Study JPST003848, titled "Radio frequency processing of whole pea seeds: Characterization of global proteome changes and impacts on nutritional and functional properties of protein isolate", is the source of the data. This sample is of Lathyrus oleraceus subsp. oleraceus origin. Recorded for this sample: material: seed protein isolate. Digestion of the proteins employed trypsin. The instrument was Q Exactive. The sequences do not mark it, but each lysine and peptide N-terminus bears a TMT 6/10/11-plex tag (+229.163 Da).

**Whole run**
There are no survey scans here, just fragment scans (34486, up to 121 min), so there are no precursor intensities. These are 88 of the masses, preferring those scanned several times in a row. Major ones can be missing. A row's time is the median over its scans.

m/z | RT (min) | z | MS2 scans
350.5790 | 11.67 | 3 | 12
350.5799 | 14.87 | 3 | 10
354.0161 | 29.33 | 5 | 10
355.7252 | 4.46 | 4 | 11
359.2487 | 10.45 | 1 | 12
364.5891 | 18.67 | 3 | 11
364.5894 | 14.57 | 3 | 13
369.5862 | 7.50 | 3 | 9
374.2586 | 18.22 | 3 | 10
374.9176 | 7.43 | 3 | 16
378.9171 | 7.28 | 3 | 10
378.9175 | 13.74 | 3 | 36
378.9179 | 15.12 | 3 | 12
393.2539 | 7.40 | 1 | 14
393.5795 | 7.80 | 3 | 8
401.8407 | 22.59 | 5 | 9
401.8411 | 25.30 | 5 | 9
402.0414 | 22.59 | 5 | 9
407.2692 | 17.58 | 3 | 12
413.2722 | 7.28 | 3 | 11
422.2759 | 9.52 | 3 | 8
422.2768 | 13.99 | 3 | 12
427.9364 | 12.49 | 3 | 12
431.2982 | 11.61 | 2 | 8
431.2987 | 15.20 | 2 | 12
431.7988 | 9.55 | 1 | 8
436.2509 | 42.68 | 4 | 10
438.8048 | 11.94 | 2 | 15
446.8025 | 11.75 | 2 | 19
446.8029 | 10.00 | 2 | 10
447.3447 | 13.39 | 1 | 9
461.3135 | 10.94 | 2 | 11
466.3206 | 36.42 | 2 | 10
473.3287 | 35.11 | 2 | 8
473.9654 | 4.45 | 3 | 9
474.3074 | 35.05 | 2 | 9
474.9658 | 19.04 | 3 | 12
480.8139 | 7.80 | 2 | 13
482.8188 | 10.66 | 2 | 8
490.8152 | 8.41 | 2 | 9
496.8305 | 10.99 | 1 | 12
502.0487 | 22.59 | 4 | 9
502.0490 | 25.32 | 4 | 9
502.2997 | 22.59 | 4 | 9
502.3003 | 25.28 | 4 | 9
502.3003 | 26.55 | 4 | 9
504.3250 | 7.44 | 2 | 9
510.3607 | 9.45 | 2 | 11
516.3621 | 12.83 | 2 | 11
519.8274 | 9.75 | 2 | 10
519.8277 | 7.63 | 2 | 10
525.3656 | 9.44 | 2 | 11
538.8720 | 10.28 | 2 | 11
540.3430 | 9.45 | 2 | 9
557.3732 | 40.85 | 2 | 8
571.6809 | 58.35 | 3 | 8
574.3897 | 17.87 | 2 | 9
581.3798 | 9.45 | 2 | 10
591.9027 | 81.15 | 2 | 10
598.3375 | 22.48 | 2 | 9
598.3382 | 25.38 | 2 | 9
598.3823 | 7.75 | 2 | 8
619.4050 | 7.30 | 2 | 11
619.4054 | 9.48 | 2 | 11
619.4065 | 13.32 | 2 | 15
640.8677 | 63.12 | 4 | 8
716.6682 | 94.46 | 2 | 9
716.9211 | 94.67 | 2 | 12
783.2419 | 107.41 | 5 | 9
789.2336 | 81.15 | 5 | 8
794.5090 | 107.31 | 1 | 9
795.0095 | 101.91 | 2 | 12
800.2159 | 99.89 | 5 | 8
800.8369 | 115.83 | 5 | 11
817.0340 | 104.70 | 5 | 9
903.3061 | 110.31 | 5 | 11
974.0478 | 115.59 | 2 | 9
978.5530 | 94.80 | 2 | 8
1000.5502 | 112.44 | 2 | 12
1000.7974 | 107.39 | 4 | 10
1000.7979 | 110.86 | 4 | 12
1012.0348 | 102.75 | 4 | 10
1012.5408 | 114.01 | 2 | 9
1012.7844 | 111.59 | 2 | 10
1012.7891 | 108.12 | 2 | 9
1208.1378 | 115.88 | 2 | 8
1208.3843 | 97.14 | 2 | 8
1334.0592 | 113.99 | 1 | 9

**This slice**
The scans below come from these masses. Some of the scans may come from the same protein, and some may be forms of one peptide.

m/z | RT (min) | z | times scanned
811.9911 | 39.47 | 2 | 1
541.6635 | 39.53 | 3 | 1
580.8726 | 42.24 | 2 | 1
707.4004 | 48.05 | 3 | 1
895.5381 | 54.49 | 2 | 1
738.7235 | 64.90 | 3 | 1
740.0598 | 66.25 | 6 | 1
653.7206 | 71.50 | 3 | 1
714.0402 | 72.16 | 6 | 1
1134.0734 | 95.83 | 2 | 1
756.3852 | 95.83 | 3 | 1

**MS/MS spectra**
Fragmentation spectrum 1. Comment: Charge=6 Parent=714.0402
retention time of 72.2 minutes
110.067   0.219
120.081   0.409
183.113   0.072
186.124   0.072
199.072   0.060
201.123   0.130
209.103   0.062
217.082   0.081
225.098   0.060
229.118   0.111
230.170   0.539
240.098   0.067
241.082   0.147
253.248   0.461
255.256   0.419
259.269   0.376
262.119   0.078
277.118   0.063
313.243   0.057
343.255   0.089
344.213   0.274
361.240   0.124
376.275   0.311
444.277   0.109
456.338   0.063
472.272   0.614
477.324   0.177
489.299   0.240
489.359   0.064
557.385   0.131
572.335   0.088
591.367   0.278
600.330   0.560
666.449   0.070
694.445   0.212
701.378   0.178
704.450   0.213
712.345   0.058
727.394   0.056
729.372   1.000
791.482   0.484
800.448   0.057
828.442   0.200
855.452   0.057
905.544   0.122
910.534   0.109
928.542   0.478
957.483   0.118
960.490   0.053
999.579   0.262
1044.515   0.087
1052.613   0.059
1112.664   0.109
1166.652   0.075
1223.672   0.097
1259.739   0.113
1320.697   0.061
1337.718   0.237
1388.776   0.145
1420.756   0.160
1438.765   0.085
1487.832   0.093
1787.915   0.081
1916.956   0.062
Peak identities: 376.28 y1 +K | 477.32 y2 +T | 591.37 y3 +N | 704.45 y4 +L | 791.48 y5 +S | 928.54 y6 +H | 999.58 y7 +A | 1112.66 y8 +L | 1259.74 y9 +F | 1388.78 y10 +E | 1487.83 y11 +V | 344.21 b2 +GG | 472.27 b3 +Q | 600.33 b4 +Q | 729.37 b5 +E | 828.44 b6 +V | 957.48 b7 +E | 1044.52 b8 +S | 1787.92 b12 | 1916.96 b13 +E | 910.53 y6-H2O | 712.35 b5-NH3 | 444.28 a3 | 572.34 a4 | 701.38 a5 | 800.45 a6 | 183.11 int LS-H2O | 199.07 int ES-H2O | 201.12 int LS | 209.10 int AH | 217.08 int ES | 225.10 int HS | 229.12 int EV | 262.12 int FN | 277.12 int EF | 120.08 imm. F | 230.17 tag ion
Best candidate: GGQQEVESEEQKEGNSVLSGFNVEFLAHSLNTK
Match probability: 0.99
From: Cupin type-1 domain-containing protein (KIW84_061704, A0A9D4W4Y0)

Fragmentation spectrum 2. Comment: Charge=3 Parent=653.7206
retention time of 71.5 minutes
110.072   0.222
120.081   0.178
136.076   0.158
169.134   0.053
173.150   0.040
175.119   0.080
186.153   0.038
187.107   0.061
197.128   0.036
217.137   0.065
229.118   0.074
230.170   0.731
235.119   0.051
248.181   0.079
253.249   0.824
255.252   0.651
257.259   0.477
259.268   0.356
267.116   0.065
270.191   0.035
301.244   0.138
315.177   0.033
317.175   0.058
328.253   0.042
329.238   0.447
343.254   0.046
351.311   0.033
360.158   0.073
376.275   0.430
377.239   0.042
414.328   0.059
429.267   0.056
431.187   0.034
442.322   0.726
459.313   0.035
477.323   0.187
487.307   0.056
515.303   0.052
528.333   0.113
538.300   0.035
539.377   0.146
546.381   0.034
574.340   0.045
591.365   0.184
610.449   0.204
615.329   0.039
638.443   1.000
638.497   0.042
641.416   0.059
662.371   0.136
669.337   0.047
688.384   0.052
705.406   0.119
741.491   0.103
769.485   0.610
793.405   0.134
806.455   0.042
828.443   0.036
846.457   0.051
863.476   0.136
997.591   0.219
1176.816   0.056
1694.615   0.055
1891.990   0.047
Peak identities: 376.28 y1 +K | 477.32 y2 +T | 591.37 y3 +N | 705.41 y4 +N | 806.46 y5 +T | 863.48 y6 +G | 329.24 b1 +V | 442.32 b2 +L | 539.38 b3 +P | 638.44 b4 +V | 769.49 b5 +M | 997.59 b7 +ID | 459.31 y2-H2O | 574.34 y3-NH3 | 688.38 y4-NH3 | 846.46 y6-NH3 | 301.24 a1 | 414.33 a2 | 610.45 a4 | 741.49 a5 | 169.13 int PV-CO | 197.13 int PV | 229.12 int ID | 360.16 int MID | 431.19 int TNNT | 230.17 tag ion
Best candidate: VLPVMIDVGTNNTK
Match probability: 0.99
From: Malic enzyme (KIW84_046242, A0A9D4XKS9)

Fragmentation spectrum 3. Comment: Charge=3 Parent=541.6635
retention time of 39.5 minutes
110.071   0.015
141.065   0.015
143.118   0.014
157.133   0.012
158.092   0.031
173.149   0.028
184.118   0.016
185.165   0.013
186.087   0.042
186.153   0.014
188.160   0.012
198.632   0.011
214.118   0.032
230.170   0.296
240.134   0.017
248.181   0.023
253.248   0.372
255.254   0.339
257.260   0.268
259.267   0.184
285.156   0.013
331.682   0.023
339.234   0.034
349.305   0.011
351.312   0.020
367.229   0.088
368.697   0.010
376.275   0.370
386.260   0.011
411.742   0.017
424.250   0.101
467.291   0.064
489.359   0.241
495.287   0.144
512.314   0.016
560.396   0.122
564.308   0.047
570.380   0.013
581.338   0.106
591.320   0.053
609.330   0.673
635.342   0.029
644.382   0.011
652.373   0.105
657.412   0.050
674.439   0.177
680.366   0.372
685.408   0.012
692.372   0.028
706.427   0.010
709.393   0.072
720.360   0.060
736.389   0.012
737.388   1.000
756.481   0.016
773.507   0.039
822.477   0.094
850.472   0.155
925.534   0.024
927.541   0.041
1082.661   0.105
Peak identities: 376.28 y1 +K | 489.36 y2 +L | 560.40 y3 +A | 674.44 y4 +N | 773.51 y5 +V | 367.23 b1 +H | 184.12 b1 2+ | 424.25 b2 +G | 495.29 b3 +A | 609.33 b4 +N | 680.37 b5 +A | 737.39 b6 +G | 850.47 b7 +L | 657.41 y4-NH3 | 756.48 y5-NH3 | 591.32 b4-H2O | 331.68 b5-H2O 2+ | 720.36 b6-NH3 | 339.23 a1 | 467.29 a3 | 581.34 a4 | 652.37 a5 | 709.39 a6 | 822.48 a7 | 158.09 int AN-CO | 186.09 int AN | 214.12 int VN | 285.16 int VNA | 110.07 imm. H | 230.17 tag ion
Best candidate: HGANAGLVNALK
Match probability: 0.99
From: L-ascorbate peroxidase (KIW84_052616, A0A9D4WQH1)

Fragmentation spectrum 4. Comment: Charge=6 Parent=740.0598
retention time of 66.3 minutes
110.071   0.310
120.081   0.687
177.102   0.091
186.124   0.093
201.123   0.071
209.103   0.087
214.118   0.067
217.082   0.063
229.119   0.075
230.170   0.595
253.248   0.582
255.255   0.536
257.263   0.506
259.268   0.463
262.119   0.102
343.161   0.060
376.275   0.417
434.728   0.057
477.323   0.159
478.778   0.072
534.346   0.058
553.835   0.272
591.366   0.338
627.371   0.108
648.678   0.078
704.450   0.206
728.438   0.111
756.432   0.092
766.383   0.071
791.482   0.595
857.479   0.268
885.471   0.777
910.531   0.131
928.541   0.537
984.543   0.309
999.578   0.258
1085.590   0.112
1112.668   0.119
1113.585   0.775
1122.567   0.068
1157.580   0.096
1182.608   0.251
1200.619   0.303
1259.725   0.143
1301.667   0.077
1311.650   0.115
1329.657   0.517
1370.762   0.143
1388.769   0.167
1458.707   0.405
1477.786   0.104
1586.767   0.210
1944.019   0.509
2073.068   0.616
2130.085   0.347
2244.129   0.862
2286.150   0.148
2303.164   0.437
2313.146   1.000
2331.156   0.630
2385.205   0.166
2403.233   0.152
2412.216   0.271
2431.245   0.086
Against scan 1, the neutral mass is about 156.12 Da heavier. Shared peaks include that scan's y3, y4, y5, y6, y7, y8, y9 and y10. Shifted by that mass: scan 1's b4 to 756.43 (b5 here), b5 to 885.47 (b6 here), b6 to 984.54 (b7 here), b7 to 1113.59 (b8 here), b8 to 1200.62 (b9 here).
Peak identities: 376.28 y1 +K | 477.32 y2 +T | 591.37 y3 +N | 704.45 y4 +L | 791.48 y5 +S | 928.54 y6 +H | 999.58 y7 +A | 1112.67 y8 +L | 1259.73 y9 +F | 1388.77 y10 +E | 756.43 b5 | 885.47 b6 +E | 984.54 b7 +V | 1113.59 b8 +E | 1200.62 b9 +S | 1329.66 b10 +E | 1458.71 b11 +E | 1586.77 b12 +Q | 1944.02 b13 +K | 648.68 b13 3+ | 2073.07 b14 +E | 2130.09 b15 +G | 2244.13 b16 +N | 1122.57 b16 2+ | 2331.16 b17 +S | 910.53 y6-H2O | 1370.76 y10-H2O | 434.73 b6-NH3 2+ | 1182.61 b9-H2O | 1311.65 b10-H2O | 2313.15 b17-H2O | 1157.58 b17-NH3 2+ | 2412.22 b18-H2O | 728.44 a5 | 857.48 a6 | 1085.59 a8 | 1301.67 a10 | 2303.16 a17 | 186.12 int NV-CO | 201.12 int LS | 209.10 int AH | 214.12 int NV | 217.08 int ES | 229.12 int EV | 262.12 int FN | 343.16 int NVE | 110.07 imm. H | 120.08 imm. F | 230.17 tag ion
Best candidate: RGGQQEVESEEQKEGNSVLSGFNVEFLAHSLNTK
Match probability: 0.99
From: Cupin type-1 domain-containing protein (KIW84_061704, A0A9D4W4Y0)

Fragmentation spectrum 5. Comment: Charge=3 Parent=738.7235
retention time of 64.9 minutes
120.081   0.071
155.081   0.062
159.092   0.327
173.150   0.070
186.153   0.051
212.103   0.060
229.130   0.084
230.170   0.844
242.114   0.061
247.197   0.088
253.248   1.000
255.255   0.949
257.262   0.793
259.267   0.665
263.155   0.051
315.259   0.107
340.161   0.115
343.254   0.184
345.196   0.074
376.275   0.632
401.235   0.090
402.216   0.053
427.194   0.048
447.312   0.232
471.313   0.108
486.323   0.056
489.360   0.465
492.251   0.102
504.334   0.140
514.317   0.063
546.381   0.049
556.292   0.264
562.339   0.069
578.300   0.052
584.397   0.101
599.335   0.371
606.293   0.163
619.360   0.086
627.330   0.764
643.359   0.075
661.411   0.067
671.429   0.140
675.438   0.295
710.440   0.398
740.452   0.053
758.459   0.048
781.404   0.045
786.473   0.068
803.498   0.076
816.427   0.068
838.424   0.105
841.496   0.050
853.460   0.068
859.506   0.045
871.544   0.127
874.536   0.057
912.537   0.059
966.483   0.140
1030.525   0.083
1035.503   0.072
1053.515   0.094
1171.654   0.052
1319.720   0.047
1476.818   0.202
Peak identities: 376.28 y1 +K | 489.36 y2 +L | 675.44 y3 +W | 803.50 y4 +Q | 874.54 y5 +A | 345.20 b1 +D | 402.22 b2 +G | 556.29 b4 +PG | 627.33 b5 +A | 781.40 b7 +PG | 838.42 b8 +G | 966.48 b9 +Q | 1053.52 b10 +S | 786.47 y4-NH3 | 1035.50 b10-H2O | 599.34 a5 | 212.10 int GPG | 340.16 int PGGQ | 427.19 int PGGQS | 159.09 imm. W | 230.17 tag ion
Best candidate: DGPGAPGGQSWTAQWLK
Match probability: 0.90
From: L-ascorbate peroxidase (KIW84_052616, A0A9D4WQH1)

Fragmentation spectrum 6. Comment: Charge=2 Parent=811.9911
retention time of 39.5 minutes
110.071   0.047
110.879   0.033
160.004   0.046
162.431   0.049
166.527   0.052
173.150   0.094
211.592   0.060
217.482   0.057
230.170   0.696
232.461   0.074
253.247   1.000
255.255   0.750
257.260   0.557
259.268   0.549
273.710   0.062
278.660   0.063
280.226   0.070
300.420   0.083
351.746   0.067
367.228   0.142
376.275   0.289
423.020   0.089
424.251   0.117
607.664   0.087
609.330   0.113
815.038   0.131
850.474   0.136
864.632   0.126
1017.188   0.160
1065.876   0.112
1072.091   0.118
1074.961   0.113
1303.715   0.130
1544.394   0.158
Same neutral mass as scan 3, at another charge and at about the same time. The peaks in common include that scan's b1, b2, b4, b7 and y1.
Peak identities: 376.28 y1 +K | 367.23 b1 +H | 424.25 b2 +G | 609.33 b4 +AN | 850.47 b7 +AGL | 110.07 imm. H | 230.17 tag ion
Best candidate: HGANAGLVNALK
Match probability: 0.90
From: L-ascorbate peroxidase (KIW84_052616, A0A9D4WQH1)

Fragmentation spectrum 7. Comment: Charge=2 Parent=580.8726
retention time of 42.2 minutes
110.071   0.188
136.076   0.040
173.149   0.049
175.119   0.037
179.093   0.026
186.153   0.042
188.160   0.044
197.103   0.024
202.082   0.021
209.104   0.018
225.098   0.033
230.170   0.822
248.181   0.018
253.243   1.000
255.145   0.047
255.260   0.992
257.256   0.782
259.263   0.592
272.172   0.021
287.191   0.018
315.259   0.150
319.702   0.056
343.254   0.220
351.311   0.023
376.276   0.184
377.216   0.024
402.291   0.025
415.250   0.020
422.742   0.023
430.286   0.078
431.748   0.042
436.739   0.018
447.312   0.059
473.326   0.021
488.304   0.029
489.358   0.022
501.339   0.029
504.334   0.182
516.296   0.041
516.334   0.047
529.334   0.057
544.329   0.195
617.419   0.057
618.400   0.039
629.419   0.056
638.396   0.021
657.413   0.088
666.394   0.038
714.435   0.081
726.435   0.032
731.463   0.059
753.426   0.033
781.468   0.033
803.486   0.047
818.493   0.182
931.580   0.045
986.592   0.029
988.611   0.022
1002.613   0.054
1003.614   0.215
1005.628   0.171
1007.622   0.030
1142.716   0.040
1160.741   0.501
Peak identities: 376.28 y1 +K | 447.31 y2 +A | 504.33 y3 +G | 617.42 y4 +L | 731.46 y5 +N | 818.49 y6 +S | 343.25 b1 +L | 430.29 b2 +S | 544.33 b3 +N | 657.41 b4 +L | 714.44 b5 +G | 315.26 a1 | 402.29 a2 | 516.33 a3 | 629.42 a4 | 1160.74 p | 230.17 tag ion
Best candidate: LSNLGAK
Match probability: 0.99
From: L-ascorbate peroxidase (KIW84_052616, A0A9D4WQH1)
Likely interfering peptide: LWHSHAYEIK, charge 3, m/z 581.33; its peaks: 489.36 y2 | 529.33 b2 | 618.40 y3 | 666.39 b3 | 753.43 b4 | 781.47 y4

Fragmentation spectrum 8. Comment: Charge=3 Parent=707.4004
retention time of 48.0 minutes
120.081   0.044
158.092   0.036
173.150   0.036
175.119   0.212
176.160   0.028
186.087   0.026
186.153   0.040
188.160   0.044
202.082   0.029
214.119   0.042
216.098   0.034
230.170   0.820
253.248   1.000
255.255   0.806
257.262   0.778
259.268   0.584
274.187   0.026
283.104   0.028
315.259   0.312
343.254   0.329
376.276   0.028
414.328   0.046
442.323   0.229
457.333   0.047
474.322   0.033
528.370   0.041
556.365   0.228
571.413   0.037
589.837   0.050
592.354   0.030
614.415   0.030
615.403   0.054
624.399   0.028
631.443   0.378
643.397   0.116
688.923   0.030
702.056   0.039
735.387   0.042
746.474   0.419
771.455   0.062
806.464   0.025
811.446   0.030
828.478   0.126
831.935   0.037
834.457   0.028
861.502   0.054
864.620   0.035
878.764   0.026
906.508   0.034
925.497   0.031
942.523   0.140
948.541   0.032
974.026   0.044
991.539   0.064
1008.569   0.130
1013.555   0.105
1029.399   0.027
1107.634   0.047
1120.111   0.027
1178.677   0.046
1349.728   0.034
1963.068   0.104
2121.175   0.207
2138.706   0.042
Peak identities: 175.12 y1 +R | 274.19 y2 +V | 631.44 y3 +K | 746.47 y4 +D | 861.50 y5 +D | 1008.57 y6 +F | 1107.63 y7 +V | 1178.68 y8 +A | 589.84 y8 2+ | 1349.73 y10 +GN | 343.25 b1 +I | 442.32 b2 +V | 556.37 b3 +N | 643.40 b4 +S | 771.46 b5 +Q | 828.48 b6 +G | 942.52 b7 +N | 1013.56 b8 +A | 158.09 y1-NH3 | 614.42 y3-NH3 | 991.54 y6-NH3 | 811.45 b6-NH3 | 925.50 b7-NH3 | 315.26 a1 | 414.33 a2 | 528.37 a3 | 615.40 a4 | 735.39 int FDDK | 120.08 imm. F | 230.17 tag ion
Best candidate: IVNSQGNAVFDDKVR
Match probability: 0.99
From: Cupin type-1 domain-containing protein (KIW84_061704, A0A9D4W4Y0)

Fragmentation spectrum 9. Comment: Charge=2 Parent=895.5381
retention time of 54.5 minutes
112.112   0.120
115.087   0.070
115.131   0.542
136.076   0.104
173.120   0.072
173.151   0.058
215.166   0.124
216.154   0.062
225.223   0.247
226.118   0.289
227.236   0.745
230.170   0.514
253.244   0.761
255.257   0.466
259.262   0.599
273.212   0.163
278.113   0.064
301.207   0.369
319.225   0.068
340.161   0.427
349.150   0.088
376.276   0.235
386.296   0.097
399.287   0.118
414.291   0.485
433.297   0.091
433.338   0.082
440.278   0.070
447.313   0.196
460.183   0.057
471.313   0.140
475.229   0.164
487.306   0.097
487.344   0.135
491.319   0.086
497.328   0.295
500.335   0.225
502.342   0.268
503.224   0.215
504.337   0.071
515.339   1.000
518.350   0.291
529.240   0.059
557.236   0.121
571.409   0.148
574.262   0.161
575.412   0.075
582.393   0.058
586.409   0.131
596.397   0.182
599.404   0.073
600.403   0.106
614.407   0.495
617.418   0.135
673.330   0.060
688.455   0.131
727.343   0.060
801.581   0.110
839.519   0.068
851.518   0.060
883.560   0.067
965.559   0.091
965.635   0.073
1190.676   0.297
Peak identities: 376.28 y1 +K | 447.31 y2 +A | 504.34 y3 +G | 301.21 b1 +A | 414.29 b2 +L | 515.34 b3 +T | 614.41 b4 +V | 839.52 b6 +PQ | 487.31 y3-NH3 | 497.33 b3-H2O | 596.40 b4-H2O | 273.21 a1 | 386.30 a2 | 487.34 a3 | 586.41 a4 | 340.16 int PQN | 349.15 int NYA | 503.22 int PQNY | 574.26 int PQNYA | 673.33 int PQNYAV | 136.08 imm. Y | 230.17 tag ion
Best candidate: ALTVPQNYAVGAK
Match probability: 0.75

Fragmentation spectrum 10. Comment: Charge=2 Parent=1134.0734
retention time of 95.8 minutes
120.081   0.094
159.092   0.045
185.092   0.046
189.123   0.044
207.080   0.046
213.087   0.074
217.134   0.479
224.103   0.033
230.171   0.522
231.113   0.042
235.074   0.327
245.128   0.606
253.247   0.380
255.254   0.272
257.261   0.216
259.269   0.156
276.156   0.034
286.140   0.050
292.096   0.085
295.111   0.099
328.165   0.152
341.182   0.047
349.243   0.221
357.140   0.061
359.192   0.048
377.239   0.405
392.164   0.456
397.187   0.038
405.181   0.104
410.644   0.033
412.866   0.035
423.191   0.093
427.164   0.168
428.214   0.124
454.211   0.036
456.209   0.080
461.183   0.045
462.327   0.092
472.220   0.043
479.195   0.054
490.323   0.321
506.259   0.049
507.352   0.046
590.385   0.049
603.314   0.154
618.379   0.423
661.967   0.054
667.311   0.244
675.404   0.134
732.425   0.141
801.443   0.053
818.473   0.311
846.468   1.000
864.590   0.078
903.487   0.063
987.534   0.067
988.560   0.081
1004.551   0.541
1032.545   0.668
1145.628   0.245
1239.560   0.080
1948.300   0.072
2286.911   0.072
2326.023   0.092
Peak identities: 189.12 y2 +GI | 276.16 y3 +S | 423.19 y4 +M[+15.9949] | 667.31 y6 +PF | 377.24 b1 +F | 490.32 b2 +L | 618.38 b3 +Q | 675.40 b4 +G | 732.43 b5 +G | 846.47 b6 +N | 1032.55 b7 +W | 1145.63 b8 +I | 359.19 y4-CH4SO | 405.18 y4-H2O | 506.26 y5-CH4SO | 603.31 y6-CH4SO | 349.24 a1 | 462.33 a2 | 590.39 a3 | 818.47 a6 | 1004.55 a7 | 292.10 int M[+15.9949]SG | 341.18 int SGVP | 357.14 int PDSG | 392.16 int PFM[+15.9949] | 456.21 int PDSGV | 479.20 int PFM[+15.9949]S | 120.08 imm. F | 159.09 imm. W | 230.17 tag ion
Best candidate: FLQGGNWIPDSGVPFM[+15.9949]SGI
Match probability: 0.99
From: Pectinesterase (KIW84_076417, A0A9D4VWF3)

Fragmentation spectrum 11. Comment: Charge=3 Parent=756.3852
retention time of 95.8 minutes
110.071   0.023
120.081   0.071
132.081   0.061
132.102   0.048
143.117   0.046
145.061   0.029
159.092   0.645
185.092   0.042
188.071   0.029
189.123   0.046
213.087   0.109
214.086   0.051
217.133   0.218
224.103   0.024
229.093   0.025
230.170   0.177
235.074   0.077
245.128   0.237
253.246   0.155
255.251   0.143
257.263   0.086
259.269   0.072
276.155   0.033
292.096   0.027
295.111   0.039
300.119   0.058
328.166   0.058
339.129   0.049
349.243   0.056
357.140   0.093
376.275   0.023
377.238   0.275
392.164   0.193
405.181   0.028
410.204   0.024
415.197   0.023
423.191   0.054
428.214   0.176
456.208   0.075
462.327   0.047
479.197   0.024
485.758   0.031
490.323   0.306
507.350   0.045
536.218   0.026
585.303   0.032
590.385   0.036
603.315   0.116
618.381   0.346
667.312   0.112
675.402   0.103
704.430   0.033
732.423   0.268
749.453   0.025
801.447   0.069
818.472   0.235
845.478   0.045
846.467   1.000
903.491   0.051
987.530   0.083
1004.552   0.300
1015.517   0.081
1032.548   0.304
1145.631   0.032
The same neutral mass as scan 10, in a different charge state and at about the same time. Shared peaks include that scan's b5, b6, b7, b8, y2, y3, y4 and y6.
Peak identities: 132.10 y1 +I | 189.12 y2 +G | 276.16 y3 +S | 423.19 y4 +M[+15.9949] | 667.31 y6 +PF | 377.24 b1 +F | 490.32 b2 +L | 618.38 b3 +Q | 675.40 b4 +G | 732.42 b5 +G | 846.47 b6 +N | 1032.55 b7 +W | 1145.63 b8 +I | 405.18 y4-H2O | 603.32 y6-CH4SO | 1015.52 b7-NH3 | 349.24 a1 | 462.33 a2 | 590.39 a3 | 704.43 a5 | 818.47 a6 | 1004.55 a7 | 145.06 int SG | 185.09 int PD-CO | 213.09 int PD | 217.13 int PF-CO | 229.09 int GGN | 235.07 int M[+15.9949]S | 245.13 int PF | 292.10 int M[+15.9949]SG | 295.11 int FM[+15.9949] | 300.12 int PDS | 357.14 int PDSG | 392.16 int PFM[+15.9949] | 456.21 int PDSGV | 479.20 int PFM[+15.9949]S | 536.22 int PFM[+15.9949]SG | 120.08 imm. F | 159.09 imm. W | 230.17 tag ion
Best candidate: FLQGGNWIPDSGVPFM[+15.9949]SGI
Match probability: 0.99
From: Pectinesterase (KIW84_076417, A0A9D4VWF3)

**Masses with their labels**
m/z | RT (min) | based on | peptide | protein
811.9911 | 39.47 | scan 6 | HGANAGLVNALK | L-ascorbate peroxidase (A0A9D4WQH1)
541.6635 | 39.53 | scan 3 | HGANAGLVNALK | L-ascorbate peroxidase (A0A9D4WQH1)
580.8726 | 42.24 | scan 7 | LSNLGAK | L-ascorbate peroxidase (A0A9D4WQH1)
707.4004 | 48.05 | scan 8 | IVNSQGNAVFDDKVR | Cupin type-1 domain-containing protein (A0A9D4W4Y0)
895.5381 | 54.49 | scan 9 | ALTVPQNYAVGAK (uncertain) | -
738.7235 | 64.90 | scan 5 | DGPGAPGGQSWTAQWLK | L-ascorbate peroxidase (A0A9D4WQH1)
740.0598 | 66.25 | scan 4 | RGGQQEVESEEQKEGNSVLSGFNVEFLAHSLNTK | Cupin type-1 domain-containing protein (A0A9D4W4Y0)
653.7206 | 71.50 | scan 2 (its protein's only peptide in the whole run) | VLPVMIDVGTNNTK | Malic enzyme (A0A9D4XKS9) (rests on one peptide)
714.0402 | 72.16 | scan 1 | GGQQEVESEEQKEGNSVLSGFNVEFLAHSLNTK | Cupin type-1 domain-containing protein (A0A9D4W4Y0)
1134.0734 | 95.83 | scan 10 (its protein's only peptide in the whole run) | FLQGGNWIPDSGVPFM[+15.9949]SGI | Pectinesterase (A0A9D4VWF3) (rests on one peptide)
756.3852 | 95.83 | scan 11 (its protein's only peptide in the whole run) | FLQGGNWIPDSGVPFM[+15.9949]SGI | Pectinesterase (A0A9D4VWF3) (rests on one peptide)

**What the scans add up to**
- Scans 1, 4 and 8: 3 peptides of Cupin type-1 domain-containing protein (KIW84_061704, A0A9D4W4Y0). These scans cover residues 219-252 and 478-492 of its 572 residues.
- Scans 3, 5, 6 and 7: 3 peptides of L-ascorbate peroxidase (KIW84_052616, A0A9D4WQH1). These scans cover residues 163-174, 284-300 and 357-363 of its 442 residues.